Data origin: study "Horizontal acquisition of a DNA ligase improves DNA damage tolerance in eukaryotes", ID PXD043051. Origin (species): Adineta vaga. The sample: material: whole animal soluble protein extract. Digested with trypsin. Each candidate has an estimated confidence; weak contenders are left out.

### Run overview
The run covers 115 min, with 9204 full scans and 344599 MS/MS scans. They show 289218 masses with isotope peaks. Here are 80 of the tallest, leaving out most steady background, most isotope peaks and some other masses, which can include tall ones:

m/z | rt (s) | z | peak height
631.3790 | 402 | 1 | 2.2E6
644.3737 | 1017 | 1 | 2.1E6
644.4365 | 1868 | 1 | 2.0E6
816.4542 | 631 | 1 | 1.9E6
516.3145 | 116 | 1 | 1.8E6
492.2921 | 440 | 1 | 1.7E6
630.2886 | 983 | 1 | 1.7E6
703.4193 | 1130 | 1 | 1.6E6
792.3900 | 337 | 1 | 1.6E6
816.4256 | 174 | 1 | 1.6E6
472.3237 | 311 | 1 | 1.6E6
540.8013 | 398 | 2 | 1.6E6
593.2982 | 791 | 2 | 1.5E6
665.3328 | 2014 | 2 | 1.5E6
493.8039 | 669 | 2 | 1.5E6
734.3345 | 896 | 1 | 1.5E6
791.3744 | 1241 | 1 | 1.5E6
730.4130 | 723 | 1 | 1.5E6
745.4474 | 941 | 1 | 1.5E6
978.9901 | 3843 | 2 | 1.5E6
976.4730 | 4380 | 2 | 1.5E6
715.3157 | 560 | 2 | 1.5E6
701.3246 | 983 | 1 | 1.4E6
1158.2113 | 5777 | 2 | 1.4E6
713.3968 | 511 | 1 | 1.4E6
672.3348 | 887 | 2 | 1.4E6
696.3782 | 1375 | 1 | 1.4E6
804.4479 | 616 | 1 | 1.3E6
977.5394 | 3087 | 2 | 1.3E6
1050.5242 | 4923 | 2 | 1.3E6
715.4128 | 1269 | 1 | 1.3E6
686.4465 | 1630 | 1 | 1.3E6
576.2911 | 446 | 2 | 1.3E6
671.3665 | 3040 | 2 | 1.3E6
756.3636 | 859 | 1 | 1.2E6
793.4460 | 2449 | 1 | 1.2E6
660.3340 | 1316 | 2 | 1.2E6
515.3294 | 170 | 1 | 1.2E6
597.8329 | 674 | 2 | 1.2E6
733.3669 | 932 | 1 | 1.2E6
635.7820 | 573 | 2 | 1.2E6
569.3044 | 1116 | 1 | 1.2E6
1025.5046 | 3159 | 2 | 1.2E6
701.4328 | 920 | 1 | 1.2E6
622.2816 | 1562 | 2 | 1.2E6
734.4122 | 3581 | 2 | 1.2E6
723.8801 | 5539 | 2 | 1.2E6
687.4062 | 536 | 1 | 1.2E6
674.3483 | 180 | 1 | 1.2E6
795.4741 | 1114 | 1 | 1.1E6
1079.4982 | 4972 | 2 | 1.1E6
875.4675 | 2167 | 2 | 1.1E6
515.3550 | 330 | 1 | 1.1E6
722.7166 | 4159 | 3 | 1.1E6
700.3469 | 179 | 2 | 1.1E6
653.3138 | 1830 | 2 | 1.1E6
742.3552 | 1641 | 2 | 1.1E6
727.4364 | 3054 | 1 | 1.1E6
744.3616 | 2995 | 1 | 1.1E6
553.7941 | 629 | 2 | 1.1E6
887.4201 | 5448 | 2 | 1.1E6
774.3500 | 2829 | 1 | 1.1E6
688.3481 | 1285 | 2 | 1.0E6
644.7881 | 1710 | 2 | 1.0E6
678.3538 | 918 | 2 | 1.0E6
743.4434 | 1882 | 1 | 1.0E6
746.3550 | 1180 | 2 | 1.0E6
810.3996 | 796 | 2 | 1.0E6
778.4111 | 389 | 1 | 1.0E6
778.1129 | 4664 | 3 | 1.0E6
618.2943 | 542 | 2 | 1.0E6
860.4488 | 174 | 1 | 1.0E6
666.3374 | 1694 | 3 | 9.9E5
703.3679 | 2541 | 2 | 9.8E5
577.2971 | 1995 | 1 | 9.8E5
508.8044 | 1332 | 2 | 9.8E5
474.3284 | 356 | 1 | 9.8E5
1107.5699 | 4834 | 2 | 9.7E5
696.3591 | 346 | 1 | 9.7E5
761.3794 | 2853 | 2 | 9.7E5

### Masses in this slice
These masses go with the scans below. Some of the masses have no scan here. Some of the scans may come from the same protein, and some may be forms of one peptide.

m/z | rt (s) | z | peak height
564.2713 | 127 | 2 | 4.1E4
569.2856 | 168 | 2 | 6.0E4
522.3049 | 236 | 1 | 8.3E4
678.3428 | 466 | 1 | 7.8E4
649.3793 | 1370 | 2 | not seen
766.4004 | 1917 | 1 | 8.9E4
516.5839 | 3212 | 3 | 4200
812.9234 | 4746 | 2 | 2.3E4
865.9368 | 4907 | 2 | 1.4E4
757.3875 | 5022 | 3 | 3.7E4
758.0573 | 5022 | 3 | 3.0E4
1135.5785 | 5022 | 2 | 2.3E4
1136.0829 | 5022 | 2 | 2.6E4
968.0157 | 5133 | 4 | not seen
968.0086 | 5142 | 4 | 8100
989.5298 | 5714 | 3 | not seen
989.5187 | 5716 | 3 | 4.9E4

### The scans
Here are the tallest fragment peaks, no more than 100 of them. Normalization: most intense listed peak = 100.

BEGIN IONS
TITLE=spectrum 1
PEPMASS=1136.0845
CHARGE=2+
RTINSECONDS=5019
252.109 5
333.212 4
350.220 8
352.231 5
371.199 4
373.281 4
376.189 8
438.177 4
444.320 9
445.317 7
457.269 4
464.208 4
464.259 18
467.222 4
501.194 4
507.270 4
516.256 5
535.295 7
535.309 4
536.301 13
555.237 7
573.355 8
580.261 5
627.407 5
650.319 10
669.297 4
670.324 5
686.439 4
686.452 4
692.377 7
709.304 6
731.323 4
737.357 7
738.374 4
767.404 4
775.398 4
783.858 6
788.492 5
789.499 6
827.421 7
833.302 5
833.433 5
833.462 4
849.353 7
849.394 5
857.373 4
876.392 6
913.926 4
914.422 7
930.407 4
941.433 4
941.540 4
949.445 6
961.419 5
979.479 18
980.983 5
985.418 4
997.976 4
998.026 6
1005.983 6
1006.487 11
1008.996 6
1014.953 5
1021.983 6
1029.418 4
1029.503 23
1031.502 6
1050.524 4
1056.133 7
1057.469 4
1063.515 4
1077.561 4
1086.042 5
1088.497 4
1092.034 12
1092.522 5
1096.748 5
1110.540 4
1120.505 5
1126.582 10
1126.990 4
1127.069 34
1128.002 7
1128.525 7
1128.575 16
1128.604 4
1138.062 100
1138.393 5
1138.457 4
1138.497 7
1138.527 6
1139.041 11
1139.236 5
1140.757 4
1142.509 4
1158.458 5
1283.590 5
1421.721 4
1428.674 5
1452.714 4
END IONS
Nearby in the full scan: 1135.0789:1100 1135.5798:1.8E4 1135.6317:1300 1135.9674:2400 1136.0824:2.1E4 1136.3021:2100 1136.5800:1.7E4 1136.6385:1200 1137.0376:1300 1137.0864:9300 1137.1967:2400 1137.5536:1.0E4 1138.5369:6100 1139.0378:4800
Sequences that fit:
* VLHNADSLEC(cam)C(cam)ALTIQ(deam)ALLK as its M+1 isotope	0.70
Fragment annotation: 350.220 = b3+; 373.281 = y3+; 444.320 = y4+; 464.259 = b4+; 535.295 = b5+; 536.301 = b5+ isotope; 573.355 = y5+; 650.319 = b6+; 686.439 = y6+; 737.357 = b7+; 767.404 = y13++; 783.858 = b14-H2O++; 849.394 = b15++; 913.926 = b16++; 914.422 = b16++ isotope; 949.445 = b17++; 979.479 = b9+; 1005.983 = b18++; 1006.487 = b18++ isotope; 1029.503 = y18++; 1086.042 = y19++; 1126.582 = prec-H2O++; 1127.069 = prec-NH3++

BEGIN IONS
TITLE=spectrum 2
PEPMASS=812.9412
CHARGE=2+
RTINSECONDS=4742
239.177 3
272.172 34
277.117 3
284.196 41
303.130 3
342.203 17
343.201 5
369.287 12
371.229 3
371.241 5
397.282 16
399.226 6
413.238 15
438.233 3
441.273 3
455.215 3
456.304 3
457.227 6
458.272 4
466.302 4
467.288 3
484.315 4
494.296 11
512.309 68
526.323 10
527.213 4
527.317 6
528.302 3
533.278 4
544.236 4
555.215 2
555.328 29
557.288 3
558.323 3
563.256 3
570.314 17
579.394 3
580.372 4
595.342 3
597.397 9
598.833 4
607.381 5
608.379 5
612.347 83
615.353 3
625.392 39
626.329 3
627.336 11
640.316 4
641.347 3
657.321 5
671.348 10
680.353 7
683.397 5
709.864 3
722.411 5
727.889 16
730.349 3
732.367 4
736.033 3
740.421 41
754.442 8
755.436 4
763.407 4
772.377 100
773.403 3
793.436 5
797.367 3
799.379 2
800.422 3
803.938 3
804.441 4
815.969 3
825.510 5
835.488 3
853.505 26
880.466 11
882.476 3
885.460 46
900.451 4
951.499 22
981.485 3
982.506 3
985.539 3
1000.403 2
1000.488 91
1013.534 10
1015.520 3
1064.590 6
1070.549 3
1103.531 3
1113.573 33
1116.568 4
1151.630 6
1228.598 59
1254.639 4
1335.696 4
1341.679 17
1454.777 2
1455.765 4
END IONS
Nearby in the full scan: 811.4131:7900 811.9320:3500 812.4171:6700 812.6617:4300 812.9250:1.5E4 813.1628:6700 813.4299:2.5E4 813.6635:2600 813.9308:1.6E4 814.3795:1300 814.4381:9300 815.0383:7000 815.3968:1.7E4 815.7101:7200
Sequences that fit:
* VALLDIDIC(cam)GPSVPR	0.99
Fragment annotation: 272.172 = y2+; 284.196 = b3+; 342.203 = int. LLD; 369.287 = a4+; 371.241 = y3+; 397.282 = b4+; 413.238 = int. ALLD; 457.227 = int. LDID; 458.272 = y4+; 484.315 = a5+; 494.296 = b5-H2O+; 512.309 = b5+; 555.328 = y5+; 557.288 = y10++; 597.397 = a6+; 607.381 = b6-H2O+; 612.347 = y6+; 625.392 = b6+; 671.348 = y12++; 722.411 = b7-H2O+; 727.889 = y13++; 740.421 = b7+; 763.407 = y14++; 772.377 = y7+; 803.938 = prec-H2O++; 804.441 = prec-H2O++ isotope; 825.510 = a8+; 835.488 = b8-H2O+; 853.505 = b8+; 885.460 = y8+; 985.539 = a9+; 1000.488 = y9+; 1013.534 = b9+; 1070.549 = b10+; 1113.573 = y10+; 1228.598 = y11+; 1254.639 = b12+; 1335.696 = b13-H2O+; 1341.679 = y12+; 1454.777 = y13+
Further peaks fit a co-eluting peptide: ATSTNSIASIFAWTR/2 at m/z 813.42, with 680.353 = y5+; 793.436 = y6+; 880.466 = y7+; 951.499 = y8+; 1064.590 = y9+

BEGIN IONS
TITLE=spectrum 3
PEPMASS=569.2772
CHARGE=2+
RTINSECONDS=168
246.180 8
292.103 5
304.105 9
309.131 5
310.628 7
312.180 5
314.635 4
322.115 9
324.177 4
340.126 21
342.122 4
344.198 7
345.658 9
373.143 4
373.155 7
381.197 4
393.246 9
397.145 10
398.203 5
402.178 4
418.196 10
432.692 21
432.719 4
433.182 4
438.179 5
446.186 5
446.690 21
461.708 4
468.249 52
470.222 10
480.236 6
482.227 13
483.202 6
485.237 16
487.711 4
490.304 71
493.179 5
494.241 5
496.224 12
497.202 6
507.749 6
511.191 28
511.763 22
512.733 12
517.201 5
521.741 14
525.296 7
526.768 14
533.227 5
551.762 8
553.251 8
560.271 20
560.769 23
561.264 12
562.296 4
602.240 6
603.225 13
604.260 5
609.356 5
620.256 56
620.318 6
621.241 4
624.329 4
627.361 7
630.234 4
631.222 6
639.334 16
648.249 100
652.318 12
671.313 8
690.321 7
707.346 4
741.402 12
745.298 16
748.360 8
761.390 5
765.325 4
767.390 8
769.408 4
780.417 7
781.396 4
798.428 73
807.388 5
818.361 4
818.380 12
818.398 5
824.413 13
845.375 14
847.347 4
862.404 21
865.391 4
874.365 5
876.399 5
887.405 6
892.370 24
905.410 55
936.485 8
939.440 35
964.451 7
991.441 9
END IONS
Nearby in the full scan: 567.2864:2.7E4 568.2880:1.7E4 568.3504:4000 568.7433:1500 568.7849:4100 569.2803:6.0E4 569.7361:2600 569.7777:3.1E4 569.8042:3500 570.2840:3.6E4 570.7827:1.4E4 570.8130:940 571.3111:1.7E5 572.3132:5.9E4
Sequences that fit:
* DSHGNHPFVK	0.99
Fragment annotation: 246.180 = y2+; 309.131 = int. HGN; 322.115 = b3-H2O+; 340.126 = b3+; 344.198 = int. PFV; 373.155 = b7++; 393.246 = y3+; 397.145 = b4+; 438.179 = b8-NH3++; 446.690 = b8++; 468.249 = y8++; 487.711 = b9-NH3++; 490.304 = y4+; 493.179 = b5-H2O+; 496.224 = b9++; 511.191 = b5+; 511.763 = y9++; 560.271 = prec-H2O++; 560.769 = prec-NH3++; 620.256 = a6+; 627.361 = y5+; 630.234 = b6-H2O+; 631.222 = b6-NH3+; 648.249 = b6+; 741.402 = y6+; 745.298 = b7+; 781.396 = y7-NH3+; 798.428 = y7+; 874.365 = b8-H2O+; 892.370 = b8+; 991.441 = b9+

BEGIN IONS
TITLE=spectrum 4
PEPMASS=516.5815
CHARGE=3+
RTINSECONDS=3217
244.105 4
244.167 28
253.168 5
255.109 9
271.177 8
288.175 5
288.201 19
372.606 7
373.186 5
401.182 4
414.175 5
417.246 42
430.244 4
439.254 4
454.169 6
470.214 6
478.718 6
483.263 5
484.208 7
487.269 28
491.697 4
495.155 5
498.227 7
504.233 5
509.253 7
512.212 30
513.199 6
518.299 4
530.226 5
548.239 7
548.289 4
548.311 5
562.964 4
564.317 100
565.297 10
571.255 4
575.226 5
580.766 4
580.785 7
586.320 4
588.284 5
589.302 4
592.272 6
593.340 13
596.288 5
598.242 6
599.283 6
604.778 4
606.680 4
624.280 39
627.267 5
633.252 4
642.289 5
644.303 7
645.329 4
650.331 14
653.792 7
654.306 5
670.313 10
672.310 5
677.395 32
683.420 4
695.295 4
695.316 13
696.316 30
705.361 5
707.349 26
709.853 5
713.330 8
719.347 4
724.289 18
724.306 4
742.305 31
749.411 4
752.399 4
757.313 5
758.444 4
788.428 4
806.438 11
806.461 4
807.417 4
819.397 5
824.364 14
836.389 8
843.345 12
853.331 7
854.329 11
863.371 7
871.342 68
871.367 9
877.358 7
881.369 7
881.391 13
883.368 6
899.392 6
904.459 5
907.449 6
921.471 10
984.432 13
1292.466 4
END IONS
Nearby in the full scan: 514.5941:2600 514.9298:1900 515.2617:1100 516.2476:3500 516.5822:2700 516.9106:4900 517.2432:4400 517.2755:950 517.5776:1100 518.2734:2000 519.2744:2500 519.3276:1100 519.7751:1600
Sequences that fit:
* EDREPDELFEIR	0.99
Fragment annotation: 271.177 = y2-NH3+; 288.201 = y2+; 373.186 = a3+; 401.182 = b3+; 417.246 = y3+; 484.208 = b8-NH3++; 512.212 = b4-H2O+; 513.199 = b4-NH3+; 530.226 = b4+; 564.317 = y4+; 599.283 = a5+; 627.267 = b5+; 677.395 = y5+; 709.853 = y11++; 724.289 = b6-H2O+; 742.305 = b6+; 788.428 = y6-H2O+; 806.438 = y6+; 843.345 = a7+; 853.331 = b7-H2O+; 854.329 = b7-NH3+; 871.342 = b7+; 904.459 = y7-NH3+; 921.471 = y7+; 984.432 = b8+

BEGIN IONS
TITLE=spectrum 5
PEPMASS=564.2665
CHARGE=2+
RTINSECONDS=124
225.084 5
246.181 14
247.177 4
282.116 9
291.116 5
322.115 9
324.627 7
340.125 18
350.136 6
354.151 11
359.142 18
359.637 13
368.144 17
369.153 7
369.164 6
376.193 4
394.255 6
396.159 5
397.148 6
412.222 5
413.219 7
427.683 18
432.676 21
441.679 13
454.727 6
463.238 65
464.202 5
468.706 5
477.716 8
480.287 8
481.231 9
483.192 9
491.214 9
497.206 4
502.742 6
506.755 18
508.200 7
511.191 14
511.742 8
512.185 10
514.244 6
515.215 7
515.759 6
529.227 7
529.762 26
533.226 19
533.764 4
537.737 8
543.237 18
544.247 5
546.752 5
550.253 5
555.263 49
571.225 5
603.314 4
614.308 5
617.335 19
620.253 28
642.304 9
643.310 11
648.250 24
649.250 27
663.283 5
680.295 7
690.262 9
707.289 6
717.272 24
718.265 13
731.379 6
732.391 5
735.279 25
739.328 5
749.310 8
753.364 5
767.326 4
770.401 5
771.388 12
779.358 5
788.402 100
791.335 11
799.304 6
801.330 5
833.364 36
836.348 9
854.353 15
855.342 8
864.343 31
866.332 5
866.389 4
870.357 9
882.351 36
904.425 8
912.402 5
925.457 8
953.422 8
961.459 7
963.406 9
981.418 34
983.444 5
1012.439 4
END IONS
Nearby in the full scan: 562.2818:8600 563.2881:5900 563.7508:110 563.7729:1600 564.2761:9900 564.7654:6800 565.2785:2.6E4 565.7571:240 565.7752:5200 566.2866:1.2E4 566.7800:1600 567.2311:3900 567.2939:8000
Sequences that fit:
* DSHGNHSFVK	0.99
Fragment annotation: 246.181 = y2+; 322.115 = b3-H2O+; 324.627 = b6++; 340.125 = b3+; 359.142 = b7-H2O++; 359.637 = b7-NH3++; 368.144 = b7++; 369.153 = a4+; 397.148 = b4+; 432.676 = b8-H2O++; 441.679 = b8++; 454.727 = y8-NH3++; 463.238 = y8++; 480.287 = y4+; 483.192 = a5+; 491.214 = b9++; 506.755 = y9++; 511.191 = b5+; 555.263 = prec-H2O++; 617.335 = y5+; 620.253 = a6+; 648.250 = b6+; 707.289 = a7+; 717.272 = b7-H2O+; 718.265 = b7-NH3+; 731.379 = y6+; 735.279 = b7+; 770.401 = y7-H2O+; 771.388 = y7-NH3+; 788.402 = y7+; 854.353 = a8+; 864.343 = b8-H2O+; 882.351 = b8+; 925.457 = y8+; 953.422 = a9+; 963.406 = b9-H2O+; 981.418 = b9+

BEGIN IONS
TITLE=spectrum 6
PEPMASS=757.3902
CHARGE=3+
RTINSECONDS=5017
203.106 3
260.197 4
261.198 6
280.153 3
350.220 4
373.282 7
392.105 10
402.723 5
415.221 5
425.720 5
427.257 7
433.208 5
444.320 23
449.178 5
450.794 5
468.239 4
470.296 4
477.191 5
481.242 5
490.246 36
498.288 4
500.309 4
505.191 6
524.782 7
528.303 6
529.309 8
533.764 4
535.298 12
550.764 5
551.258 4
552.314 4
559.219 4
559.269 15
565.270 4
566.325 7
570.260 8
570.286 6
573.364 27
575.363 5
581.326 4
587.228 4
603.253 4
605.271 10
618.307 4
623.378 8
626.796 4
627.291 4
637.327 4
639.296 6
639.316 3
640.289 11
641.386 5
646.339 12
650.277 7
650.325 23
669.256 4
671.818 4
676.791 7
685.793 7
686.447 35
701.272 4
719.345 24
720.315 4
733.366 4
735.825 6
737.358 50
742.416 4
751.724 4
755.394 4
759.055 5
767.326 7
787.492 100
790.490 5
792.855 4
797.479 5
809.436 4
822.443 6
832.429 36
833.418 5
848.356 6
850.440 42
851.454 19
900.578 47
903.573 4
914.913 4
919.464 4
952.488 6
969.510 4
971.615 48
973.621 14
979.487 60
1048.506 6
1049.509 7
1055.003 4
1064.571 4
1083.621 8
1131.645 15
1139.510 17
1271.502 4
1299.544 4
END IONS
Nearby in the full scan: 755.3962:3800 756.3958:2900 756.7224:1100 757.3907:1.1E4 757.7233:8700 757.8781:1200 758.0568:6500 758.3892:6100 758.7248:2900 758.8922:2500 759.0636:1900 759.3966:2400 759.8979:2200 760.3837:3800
Sequences that fit:
* VLHNADSLEC(cam)C(cam)ALTIQ(deam)ALLK	0.99
Fragment annotation: 260.197 = y2+; 350.220 = b3+; 373.282 = y3+; 392.105 = int. C(cam)C(cam)A; 415.221 = int. TIQ(deam)A; 425.720 = b8++; 427.257 = int. IQ(deam)AL; 444.320 = y4+; 450.794 = y8++; 481.242 = b9-H2O++; 490.246 = b9++; 505.191 = int. C(cam)C(cam)AL; 535.298 = b5+; 566.325 = y10++; 570.260 = b10++; 573.364 = y5+; 637.327 = y11-H2O++; 646.339 = y11++; 650.277 = b11++; 650.325 = b6+; 676.791 = b12-H2O++; 685.793 = b12++; 686.447 = y6+; 719.345 = b7-H2O+; 737.358 = b7+; 751.724 = prec-NH3+++; 787.492 = y7+; 792.855 = b14++; 822.443 = a8+; 832.429 = b8-H2O+; 833.418 = b8-NH3+; 850.440 = b8+; 900.578 = y8+; 971.615 = y9+; 979.487 = b9+; 1131.645 = y10+; 1139.510 = b10+; 1299.544 = b11+

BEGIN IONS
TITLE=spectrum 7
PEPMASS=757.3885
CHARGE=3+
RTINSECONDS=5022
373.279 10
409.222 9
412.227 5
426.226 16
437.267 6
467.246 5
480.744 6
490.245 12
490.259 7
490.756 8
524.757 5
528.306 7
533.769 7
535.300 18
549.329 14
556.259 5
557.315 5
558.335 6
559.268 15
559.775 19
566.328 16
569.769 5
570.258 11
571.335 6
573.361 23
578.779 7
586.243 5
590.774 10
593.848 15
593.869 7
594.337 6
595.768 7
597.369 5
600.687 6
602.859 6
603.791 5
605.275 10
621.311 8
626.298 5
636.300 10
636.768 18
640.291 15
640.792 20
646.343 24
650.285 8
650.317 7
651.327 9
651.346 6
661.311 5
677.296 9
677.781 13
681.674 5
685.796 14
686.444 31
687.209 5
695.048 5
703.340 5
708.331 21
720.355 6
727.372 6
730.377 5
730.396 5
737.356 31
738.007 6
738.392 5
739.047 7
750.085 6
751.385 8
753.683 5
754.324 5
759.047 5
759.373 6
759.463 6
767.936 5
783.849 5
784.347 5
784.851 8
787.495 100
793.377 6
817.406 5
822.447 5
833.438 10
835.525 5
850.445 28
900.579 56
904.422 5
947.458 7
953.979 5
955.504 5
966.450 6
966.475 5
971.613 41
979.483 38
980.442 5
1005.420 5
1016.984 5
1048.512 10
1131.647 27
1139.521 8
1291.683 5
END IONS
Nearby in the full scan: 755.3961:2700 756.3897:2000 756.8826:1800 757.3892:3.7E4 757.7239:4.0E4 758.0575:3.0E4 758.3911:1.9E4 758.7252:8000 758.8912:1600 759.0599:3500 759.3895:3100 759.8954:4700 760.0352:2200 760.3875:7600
The same precursor as scan 6 and at about the same time. Shared peaks include scan 6's y5+, y6+, y7+, y8+, y9+, y10+, y10++ and y11++.
Sequences that fit:
* VLHNADSLEC(cam)C(cam)ALTIQ(deam)ALLK	0.95
Fragment annotation: 373.279 = y3+; 490.245 = b9++; 535.300 = b5+; 557.315 = y10-H2O++; 566.328 = y10++; 570.258 = b10++; 573.361 = y5+; 646.343 = y11++; 650.285 = b11++; 650.317 = b6+; 685.796 = b12++; 686.444 = y6+; 737.356 = b7+; 751.385 = prec-H2O+++; 783.849 = b14-H2O++; 784.347 = b14-NH3++; 784.851 = b14-NH3++ isotope; 787.495 = y7+; 822.447 = a8+; 850.445 = b8+; 900.579 = y8+; 971.613 = y9+; 979.483 = b9+; 1131.647 = y10+; 1139.521 = b10+; 1291.683 = y11+

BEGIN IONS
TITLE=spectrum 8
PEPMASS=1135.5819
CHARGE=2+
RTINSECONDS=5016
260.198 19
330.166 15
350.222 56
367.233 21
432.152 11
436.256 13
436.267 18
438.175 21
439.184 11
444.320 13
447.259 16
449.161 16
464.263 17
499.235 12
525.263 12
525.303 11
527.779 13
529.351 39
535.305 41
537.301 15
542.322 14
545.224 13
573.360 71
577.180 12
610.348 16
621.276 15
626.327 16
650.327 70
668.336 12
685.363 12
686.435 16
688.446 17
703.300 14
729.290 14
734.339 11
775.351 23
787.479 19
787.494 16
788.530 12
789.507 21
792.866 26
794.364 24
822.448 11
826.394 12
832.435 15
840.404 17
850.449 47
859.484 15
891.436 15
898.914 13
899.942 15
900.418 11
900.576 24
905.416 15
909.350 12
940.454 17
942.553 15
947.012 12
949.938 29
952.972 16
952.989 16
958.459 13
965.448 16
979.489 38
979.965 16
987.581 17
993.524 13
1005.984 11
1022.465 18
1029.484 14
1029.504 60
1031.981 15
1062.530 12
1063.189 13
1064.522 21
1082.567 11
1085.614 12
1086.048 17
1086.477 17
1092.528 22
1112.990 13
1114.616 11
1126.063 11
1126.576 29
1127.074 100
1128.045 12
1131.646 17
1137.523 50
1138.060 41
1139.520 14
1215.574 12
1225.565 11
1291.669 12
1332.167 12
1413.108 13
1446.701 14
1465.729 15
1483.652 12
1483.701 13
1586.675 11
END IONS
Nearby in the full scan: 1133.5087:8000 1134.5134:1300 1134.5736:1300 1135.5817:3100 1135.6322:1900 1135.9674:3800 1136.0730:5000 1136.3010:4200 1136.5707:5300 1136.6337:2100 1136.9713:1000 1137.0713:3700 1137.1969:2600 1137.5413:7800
Same neutral mass as scan 6, in a different charge state and at about the same time. Shared peaks include that scan's b14++, y2+, y4+, y5+, y6+, y7+, y8+ and y10+.
Sequences that fit:
* VLHNADSLEC(cam)C(cam)ALTIQ(deam)ALLK	0.99
Fragment annotation: 260.198 = y2+; 330.166 = int. SLE; 350.222 = b3+; 436.267 = a4+; 438.175 = int. HNAD; 444.320 = y4+; 464.263 = b4+; 535.305 = b5+; 573.360 = y5+; 650.327 = b6+; 686.435 = y6+; 787.494 = y7+; 792.866 = b14++; 822.448 = a8+; 832.435 = b8-H2O+; 840.404 = b15-H2O++; 850.449 = b8+; 900.576 = y8+; 905.416 = b16-NH3++; 940.454 = b17-H2O++; 979.489 = b9+; 1005.984 = b18++; 1029.504 = y18++; 1062.530 = b19++; 1086.048 = y19++; 1114.616 = y10-NH3+; 1126.576 = prec-H2O++; 1127.074 = prec-NH3++; 1131.646 = y10+; 1139.520 = b10+; 1291.669 = y11+; 1483.652 = b13+

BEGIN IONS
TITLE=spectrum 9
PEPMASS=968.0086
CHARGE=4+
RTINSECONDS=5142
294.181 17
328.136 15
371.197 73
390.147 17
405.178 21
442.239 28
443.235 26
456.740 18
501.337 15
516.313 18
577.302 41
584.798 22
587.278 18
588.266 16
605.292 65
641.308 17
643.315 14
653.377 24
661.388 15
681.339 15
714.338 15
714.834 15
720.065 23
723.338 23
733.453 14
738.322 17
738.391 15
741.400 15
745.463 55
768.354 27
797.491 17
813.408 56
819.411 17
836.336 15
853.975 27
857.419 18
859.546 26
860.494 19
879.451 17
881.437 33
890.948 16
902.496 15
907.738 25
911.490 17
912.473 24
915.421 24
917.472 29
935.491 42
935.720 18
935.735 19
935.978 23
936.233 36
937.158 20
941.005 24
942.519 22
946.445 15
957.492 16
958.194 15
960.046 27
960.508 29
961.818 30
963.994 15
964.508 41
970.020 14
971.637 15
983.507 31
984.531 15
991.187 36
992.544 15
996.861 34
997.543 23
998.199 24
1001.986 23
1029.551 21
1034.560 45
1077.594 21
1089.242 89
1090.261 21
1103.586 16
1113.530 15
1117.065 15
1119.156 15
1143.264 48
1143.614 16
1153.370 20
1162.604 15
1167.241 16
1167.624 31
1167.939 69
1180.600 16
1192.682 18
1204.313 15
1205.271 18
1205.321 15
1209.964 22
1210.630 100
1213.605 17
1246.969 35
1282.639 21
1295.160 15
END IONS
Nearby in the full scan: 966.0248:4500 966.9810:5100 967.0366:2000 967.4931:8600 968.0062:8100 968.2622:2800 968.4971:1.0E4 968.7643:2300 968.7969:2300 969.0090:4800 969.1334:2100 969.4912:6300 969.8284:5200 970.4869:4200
Sequences that fit: no peptide assigned

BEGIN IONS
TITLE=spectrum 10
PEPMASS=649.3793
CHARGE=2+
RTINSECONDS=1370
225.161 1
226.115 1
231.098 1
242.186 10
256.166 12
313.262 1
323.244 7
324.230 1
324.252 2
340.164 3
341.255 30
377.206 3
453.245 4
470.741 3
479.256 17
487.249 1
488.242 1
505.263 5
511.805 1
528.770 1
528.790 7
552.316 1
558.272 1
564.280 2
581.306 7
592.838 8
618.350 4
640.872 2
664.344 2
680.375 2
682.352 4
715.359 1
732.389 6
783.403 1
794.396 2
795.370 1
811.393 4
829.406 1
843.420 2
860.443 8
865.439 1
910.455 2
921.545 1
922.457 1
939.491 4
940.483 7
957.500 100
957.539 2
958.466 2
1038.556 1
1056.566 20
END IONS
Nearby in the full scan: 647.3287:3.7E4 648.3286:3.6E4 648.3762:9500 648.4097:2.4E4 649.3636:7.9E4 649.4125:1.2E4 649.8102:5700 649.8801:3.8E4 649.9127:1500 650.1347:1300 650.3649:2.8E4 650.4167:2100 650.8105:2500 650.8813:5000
Sequences that fit:
* LKVPQNLQTEK	0.99
Fragment annotation: 225.161 = b2-NH3+; 231.098 = int. TE; 242.186 = b2+; 313.262 = a3+; 323.244 = b3-H2O+; 324.230 = b3-NH3+; 340.164 = int. PQN; 341.255 = b3+; 377.206 = y3+; 453.245 = int. PQNL; 470.741 = y8-NH3++; 479.256 = y8++; 487.249 = y4-H2O+; 488.242 = y4-NH3+; 505.263 = y4+; 511.805 = b9++; 528.790 = y9++; 581.306 = int. PQNLQ; 592.838 = y10++; 618.350 = y5+; 640.872 = prec-NH3++; 682.352 = int. PQNLQT; 715.359 = y6-NH3+; 732.389 = y6+; 843.420 = y7-NH3+; 860.443 = y7+; 921.545 = b8+; 939.491 = y8-H2O+; 940.483 = y8-NH3+; 957.500 = y8+; 1038.556 = y9-H2O+; 1056.566 = y9+

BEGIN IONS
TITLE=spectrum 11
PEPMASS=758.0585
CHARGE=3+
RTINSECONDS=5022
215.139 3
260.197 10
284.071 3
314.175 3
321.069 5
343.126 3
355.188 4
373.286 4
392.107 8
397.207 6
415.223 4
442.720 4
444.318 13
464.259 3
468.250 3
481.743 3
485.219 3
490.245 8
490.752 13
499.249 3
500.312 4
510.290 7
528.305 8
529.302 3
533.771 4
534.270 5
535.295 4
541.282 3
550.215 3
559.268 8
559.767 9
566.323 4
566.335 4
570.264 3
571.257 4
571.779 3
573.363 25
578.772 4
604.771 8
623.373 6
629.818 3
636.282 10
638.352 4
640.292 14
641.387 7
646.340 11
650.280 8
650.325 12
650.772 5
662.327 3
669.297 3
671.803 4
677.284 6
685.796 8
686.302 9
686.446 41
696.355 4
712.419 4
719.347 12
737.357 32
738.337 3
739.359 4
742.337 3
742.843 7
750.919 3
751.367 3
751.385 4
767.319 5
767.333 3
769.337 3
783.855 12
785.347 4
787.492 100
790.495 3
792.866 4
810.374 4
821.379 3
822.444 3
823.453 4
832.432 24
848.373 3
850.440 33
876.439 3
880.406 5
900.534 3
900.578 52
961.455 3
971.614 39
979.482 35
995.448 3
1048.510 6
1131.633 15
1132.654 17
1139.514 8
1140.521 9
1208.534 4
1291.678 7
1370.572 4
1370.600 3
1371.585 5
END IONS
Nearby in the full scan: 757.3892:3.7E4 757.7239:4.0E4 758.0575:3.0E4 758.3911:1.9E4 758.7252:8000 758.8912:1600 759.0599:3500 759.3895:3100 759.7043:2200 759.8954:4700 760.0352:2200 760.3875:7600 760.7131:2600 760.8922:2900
Sequences that fit:
* VLHNADSLEC(cam)C(cam)ALTIQ(deam)ALLK as its M+2 isotope	0.90
Fragment annotation: 215.139 = int. LT; 260.197 = y2+; 321.069 = int. C(cam)C(cam); 373.286 = y3+; 392.107 = int. C(cam)C(cam)A; 444.318 = y4+; 464.259 = b4+; 490.245 = b9++; 535.295 = b5+; 566.323 = y10++; 570.264 = b10++; 573.363 = y5+; 646.340 = y11++; 650.280 = b11++; 650.325 = b6+; 677.284 = b12-NH3++; 685.796 = b12++; 686.302 = b12++ isotope; 686.446 = y6+; 719.347 = b7-H2O+; 737.357 = b7+; 742.337 = b13++; 742.843 = b13++ isotope; 751.385 = prec-H2O+++; 783.855 = b14-H2O++; 787.492 = y7+; 792.866 = b14++; 822.444 = a8+; 823.453 = a8+ isotope; 832.432 = b8-H2O+; 850.440 = b8+; 900.578 = y8+; 971.614 = y9+; 979.482 = b9+; 1131.633 = y10+; 1139.514 = b10+; 1140.521 = b10+ isotope; 1291.678 = y11+; 1370.572 = b12+; 1371.585 = b12+ isotope

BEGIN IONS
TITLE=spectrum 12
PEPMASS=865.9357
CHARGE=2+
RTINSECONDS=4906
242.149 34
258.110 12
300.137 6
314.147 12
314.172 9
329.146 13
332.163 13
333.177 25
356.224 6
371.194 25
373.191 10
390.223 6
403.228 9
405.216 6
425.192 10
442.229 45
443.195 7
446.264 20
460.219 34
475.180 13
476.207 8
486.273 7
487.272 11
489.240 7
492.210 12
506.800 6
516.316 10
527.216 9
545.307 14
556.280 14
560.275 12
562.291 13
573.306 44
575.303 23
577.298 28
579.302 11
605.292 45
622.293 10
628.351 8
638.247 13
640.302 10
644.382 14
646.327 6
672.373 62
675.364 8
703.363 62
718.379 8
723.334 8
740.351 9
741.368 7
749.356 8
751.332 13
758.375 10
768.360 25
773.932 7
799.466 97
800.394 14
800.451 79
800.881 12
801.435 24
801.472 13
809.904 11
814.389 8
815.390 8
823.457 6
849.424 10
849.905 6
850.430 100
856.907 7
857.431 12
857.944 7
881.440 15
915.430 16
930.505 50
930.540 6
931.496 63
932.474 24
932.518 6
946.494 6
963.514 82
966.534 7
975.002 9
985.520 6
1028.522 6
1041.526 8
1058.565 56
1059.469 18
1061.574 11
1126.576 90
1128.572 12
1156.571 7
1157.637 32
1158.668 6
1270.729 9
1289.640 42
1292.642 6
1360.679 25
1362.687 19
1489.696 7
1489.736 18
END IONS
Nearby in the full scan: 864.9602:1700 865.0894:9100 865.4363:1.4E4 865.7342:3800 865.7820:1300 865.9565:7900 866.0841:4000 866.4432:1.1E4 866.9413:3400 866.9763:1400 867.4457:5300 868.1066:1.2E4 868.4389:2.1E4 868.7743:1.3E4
Sequences that fit:
* LQEAYYIFQELADK	0.99
Fragment annotation: 242.149 = b2+; 314.172 = int. ELA; 329.146 = int. QEA; 333.177 = y3+; 371.194 = b3+; 442.229 = b4+; 446.264 = y4+; 492.210 = int. QEAY; 527.216 = int. EAYY; 575.303 = y5+; 577.298 = a5+; 605.292 = b5+; 703.363 = y6+; 751.332 = b6-NH3+; 768.360 = b6+; 800.394 = y13-H2O++; 800.881 = y13-NH3++; 850.430 = y7+; 881.440 = b7+; 946.494 = y8-NH3+; 963.514 = y8+; 1126.576 = y9+; 1128.572 = a9+; 1156.571 = b9+; 1289.640 = y10+; 1360.679 = y11+

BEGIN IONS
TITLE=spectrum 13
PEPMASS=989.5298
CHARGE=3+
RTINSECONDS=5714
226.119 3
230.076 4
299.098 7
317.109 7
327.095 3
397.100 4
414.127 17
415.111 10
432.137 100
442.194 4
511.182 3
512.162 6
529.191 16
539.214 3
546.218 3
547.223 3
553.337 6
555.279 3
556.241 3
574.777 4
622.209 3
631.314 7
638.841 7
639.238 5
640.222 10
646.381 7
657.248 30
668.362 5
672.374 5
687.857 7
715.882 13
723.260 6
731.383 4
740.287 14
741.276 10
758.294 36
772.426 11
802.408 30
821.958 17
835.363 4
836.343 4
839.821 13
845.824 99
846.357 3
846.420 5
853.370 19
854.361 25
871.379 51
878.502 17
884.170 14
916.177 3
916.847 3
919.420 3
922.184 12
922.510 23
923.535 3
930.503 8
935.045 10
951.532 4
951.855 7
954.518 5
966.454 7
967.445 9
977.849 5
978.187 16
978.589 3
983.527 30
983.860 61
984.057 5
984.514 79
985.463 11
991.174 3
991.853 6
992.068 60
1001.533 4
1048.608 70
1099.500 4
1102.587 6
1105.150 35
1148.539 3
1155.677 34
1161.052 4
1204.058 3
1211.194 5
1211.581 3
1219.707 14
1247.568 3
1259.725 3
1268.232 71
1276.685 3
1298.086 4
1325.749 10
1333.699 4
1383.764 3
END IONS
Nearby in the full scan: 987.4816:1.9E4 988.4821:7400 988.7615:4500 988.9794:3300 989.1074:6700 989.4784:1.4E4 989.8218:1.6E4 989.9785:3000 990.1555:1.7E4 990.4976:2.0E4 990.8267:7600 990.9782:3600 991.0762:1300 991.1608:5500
Sequences that fit:
* DSNDPQTLINLIVLSQLTGK(me)PTEVSNR	0.60
Fragment annotation: 226.119 = int. PQ; 230.076 = int. ND; 299.098 = b3-H2O+; 317.109 = b3+; 414.127 = b4-H2O+; 415.111 = b4-NH3+; 432.137 = b4+; 442.194 = int. DPQT; 511.182 = b5-H2O+; 512.162 = b5-NH3+; 529.191 = b5+; 553.337 = int. PQTLI; 639.238 = b6-H2O+; 640.222 = b6-NH3+; 657.248 = b6+; 672.374 = y12++; 715.882 = y13++; 740.287 = b7-H2O+; 741.276 = b7-NH3+; 758.294 = b7+; 772.426 = y14++; 802.408 = y7+; 821.958 = y15++; 853.370 = b8-H2O+; 854.361 = b8-NH3+; 871.379 = b8+; 878.502 = y16++; 884.170 = y24+++; 922.184 = y25+++; 935.045 = y17++; 966.454 = b9-H2O+; 967.445 = b9-NH3+; 983.527 = prec-H2O+++; 983.860 = prec-NH3+++; 984.514 = y9-NH3+; 992.068 = y18++; 1001.533 = y9+; 1048.608 = y19++; 1102.587 = y10+; 1105.150 = y20++; 1155.677 = y21++; 1211.194 = y22-NH3++; 1211.581 = b11+; 1219.707 = y22++; 1259.725 = y23-NH3++; 1268.232 = y23++; 1325.749 = y24++

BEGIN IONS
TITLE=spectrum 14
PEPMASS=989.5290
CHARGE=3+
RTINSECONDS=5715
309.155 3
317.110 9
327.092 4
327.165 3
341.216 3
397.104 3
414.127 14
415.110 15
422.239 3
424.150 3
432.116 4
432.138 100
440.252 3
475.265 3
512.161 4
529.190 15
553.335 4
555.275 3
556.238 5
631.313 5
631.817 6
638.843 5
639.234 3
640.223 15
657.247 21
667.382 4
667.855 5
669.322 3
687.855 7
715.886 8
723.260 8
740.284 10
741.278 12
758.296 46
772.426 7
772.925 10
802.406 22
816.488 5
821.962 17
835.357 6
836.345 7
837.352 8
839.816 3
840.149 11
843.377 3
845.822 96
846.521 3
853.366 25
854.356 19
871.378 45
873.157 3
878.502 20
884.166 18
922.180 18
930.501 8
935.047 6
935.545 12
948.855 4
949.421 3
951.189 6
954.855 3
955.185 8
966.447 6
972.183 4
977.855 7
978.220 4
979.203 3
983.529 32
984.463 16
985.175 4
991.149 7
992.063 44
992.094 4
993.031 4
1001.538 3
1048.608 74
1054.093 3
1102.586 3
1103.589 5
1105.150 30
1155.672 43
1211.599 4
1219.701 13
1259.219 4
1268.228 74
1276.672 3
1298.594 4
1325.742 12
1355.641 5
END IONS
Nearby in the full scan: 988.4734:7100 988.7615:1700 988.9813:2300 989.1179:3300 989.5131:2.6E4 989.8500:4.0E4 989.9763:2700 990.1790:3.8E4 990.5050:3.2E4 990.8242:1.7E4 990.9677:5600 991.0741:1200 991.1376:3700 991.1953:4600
Sequences that fit:
* DSNDPQTLINLIVLSQLTGK(me)PTEVSNR	0.55
Fragment annotation: 309.155 = int. PQT-H2O; 317.110 = b3+; 327.165 = int. PQT; 341.216 = int. LIN; 414.127 = b4-H2O+; 415.110 = b4-NH3+; 432.138 = b4+; 440.252 = int. PQTL; 475.265 = y4+; 512.161 = b5-NH3+; 529.190 = b5+; 553.335 = int. PQTLI; 639.234 = b6-H2O+; 640.223 = b6-NH3+; 657.247 = b6+; 667.382 = int. PQTLIN; 715.886 = y13++; 740.284 = b7-H2O+; 758.296 = b7+; 772.426 = y14++; 772.925 = y14++ isotope; 802.406 = y7+; 821.962 = y15++; 853.366 = b8-H2O+; 854.356 = b8-NH3+; 871.378 = b8+; 878.502 = y16++; 884.166 = y24+++; 922.180 = y25+++; 935.047 = y17++; 935.545 = y17++ isotope; 951.189 = y26+++; 966.447 = b9-H2O+; 983.529 = prec-H2O+++; 984.463 = b9+; 992.063 = y18++; 1001.538 = y9+; 1048.608 = y19++; 1102.586 = y10+; 1105.150 = y20++; 1155.672 = y21++; 1211.599 = b11+; 1219.701 = y22++; 1259.219 = y23-H2O++; 1268.228 = y23++; 1325.742 = y24++

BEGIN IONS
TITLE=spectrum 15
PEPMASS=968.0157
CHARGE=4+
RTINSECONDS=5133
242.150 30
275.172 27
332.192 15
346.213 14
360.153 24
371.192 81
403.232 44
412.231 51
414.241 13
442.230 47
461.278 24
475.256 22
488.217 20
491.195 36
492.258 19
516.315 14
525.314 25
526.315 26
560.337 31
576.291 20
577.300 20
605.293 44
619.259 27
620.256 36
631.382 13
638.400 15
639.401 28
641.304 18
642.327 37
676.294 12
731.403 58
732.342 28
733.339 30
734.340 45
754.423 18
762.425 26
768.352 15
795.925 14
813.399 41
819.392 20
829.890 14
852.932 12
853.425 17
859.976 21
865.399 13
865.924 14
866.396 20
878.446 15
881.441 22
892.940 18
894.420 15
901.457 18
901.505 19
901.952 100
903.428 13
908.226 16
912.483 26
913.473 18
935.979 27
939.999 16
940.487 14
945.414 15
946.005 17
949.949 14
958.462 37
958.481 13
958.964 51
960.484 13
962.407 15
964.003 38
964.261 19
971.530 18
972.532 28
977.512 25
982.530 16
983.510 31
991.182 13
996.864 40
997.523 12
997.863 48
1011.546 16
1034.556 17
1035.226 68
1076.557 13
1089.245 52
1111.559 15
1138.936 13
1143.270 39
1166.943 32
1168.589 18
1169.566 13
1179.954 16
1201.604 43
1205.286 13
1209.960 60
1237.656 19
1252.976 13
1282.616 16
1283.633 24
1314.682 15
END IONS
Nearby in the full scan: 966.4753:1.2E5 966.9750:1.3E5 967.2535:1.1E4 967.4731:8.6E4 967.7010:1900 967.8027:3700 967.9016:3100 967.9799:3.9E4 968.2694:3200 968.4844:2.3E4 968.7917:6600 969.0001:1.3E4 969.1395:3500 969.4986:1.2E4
Sequences that fit: none found

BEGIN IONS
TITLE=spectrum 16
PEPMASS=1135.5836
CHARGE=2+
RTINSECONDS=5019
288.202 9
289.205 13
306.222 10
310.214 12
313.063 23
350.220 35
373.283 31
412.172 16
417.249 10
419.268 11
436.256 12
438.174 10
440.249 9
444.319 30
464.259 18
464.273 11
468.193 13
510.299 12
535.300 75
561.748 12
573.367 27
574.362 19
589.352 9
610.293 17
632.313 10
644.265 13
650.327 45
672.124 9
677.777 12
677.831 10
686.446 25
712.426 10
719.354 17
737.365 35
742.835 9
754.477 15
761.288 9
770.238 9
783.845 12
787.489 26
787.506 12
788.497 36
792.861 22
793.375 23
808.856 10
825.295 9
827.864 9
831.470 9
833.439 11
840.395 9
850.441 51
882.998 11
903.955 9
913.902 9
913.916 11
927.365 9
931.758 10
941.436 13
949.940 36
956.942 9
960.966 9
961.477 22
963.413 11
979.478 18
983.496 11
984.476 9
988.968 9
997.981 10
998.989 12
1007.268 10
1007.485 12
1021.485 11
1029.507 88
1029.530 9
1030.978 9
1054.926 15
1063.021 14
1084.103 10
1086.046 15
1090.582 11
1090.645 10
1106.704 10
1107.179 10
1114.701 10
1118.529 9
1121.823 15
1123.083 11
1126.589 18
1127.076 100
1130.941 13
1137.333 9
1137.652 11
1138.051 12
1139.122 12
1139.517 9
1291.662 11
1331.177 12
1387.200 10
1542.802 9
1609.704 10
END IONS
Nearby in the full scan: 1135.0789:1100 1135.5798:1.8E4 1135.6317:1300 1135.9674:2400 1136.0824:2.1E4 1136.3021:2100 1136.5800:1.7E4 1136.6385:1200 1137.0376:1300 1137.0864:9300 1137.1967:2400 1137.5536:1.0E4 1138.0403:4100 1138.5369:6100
Same precursor as scan 8 and at about the same time. Shared peaks include scan 8's b14++, y4+, y5+, y6+, y7+, y11+, y18++ and y19++.
Sequences that fit:
* VLHNADSLEC(cam)C(cam)ALTIQ(deam)ALLK	0.99
Fragment annotation: 350.220 = b3+; 373.283 = y3+; 438.174 = int. HNAD; 444.319 = y4+; 464.259 = b4+; 535.300 = b5+; 561.748 = b10-NH3++; 573.367 = y5+; 632.313 = b6-H2O+; 650.327 = b6+; 686.446 = y6+; 719.354 = b7-H2O+; 737.365 = b7+; 783.845 = b14-H2O++; 787.489 = y7+; 792.861 = b14++; 840.395 = b15-H2O++; 850.441 = b8+; 903.955 = y16++; 913.916 = b16++; 960.966 = y17++; 961.477 = b9-H2O+; 979.478 = b9+; 1029.507 = y18++; 1086.046 = y19++; 1126.589 = prec-H2O++; 1127.076 = prec-NH3++; 1139.517 = b10+; 1291.662 = y11+

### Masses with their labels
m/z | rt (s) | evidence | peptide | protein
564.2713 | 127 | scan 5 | DSHGNHSFVK | Coatomer subunit epsilon (A0A814FSP5)
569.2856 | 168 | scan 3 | DSHGNHPFVK | a variant or close relative of Coatomer subunit epsilon (A0A814FSP5)
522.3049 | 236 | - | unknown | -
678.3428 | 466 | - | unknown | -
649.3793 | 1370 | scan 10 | LKVPQNLQTEK | Coatomer subunit epsilon (A0A814FSP5)
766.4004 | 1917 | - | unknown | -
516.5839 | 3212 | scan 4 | EDREPDELFEIR | Coatomer subunit epsilon (A0A814FSP5)
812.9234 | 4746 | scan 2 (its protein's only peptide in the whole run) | VALLDIDIC(cam)GPSVPR | Cytosolic Fe-S cluster assembly factor NUBP1 homolog (A0A813MMH2) (rests on one peptide)
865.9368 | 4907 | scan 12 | LQEAYYIFQELADK | Coatomer subunit epsilon (A0A814FSP5)
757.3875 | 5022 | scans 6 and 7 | VLHNADSLEC(cam)C(cam)ALTIQ(deam)ALLK | Coatomer subunit epsilon (A0A814FSP5)
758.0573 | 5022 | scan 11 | VLHNADSLEC(cam)C(cam)ALTIQ(deam)ALLK as its M+2 isotope | Coatomer subunit epsilon (A0A814FSP5)
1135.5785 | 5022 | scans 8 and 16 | VLHNADSLEC(cam)C(cam)ALTIQ(deam)ALLK | Coatomer subunit epsilon (A0A814FSP5)
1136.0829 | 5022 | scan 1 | VLHNADSLEC(cam)C(cam)ALTIQ(deam)ALLK as its M+1 isotope (uncertain) | Coatomer subunit epsilon (A0A814FSP5), if the peptide is right
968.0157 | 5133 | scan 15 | unknown | -
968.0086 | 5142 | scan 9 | unknown | -
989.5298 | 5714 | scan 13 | DSNDPQTLINLIVLSQLTGK(me)PTEVSNR (uncertain) | Coatomer subunit epsilon (A0A814FSP5), if the peptide is right
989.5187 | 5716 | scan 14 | DSNDPQTLINLIVLSQLTGK(me)PTEVSNR (uncertain) | Coatomer subunit epsilon (A0A814FSP5), if the peptide is right

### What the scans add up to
- Scans 3, 4, 5, 6, 7, 8, 10, 11, 12 and 16: 6 peptides of Coatomer subunit epsilon (EDS130_LOCUS9441, A0A814FSP5, Adineta ricciae) or of its close relatives. Scans 1, 13 and 14 may belong here too.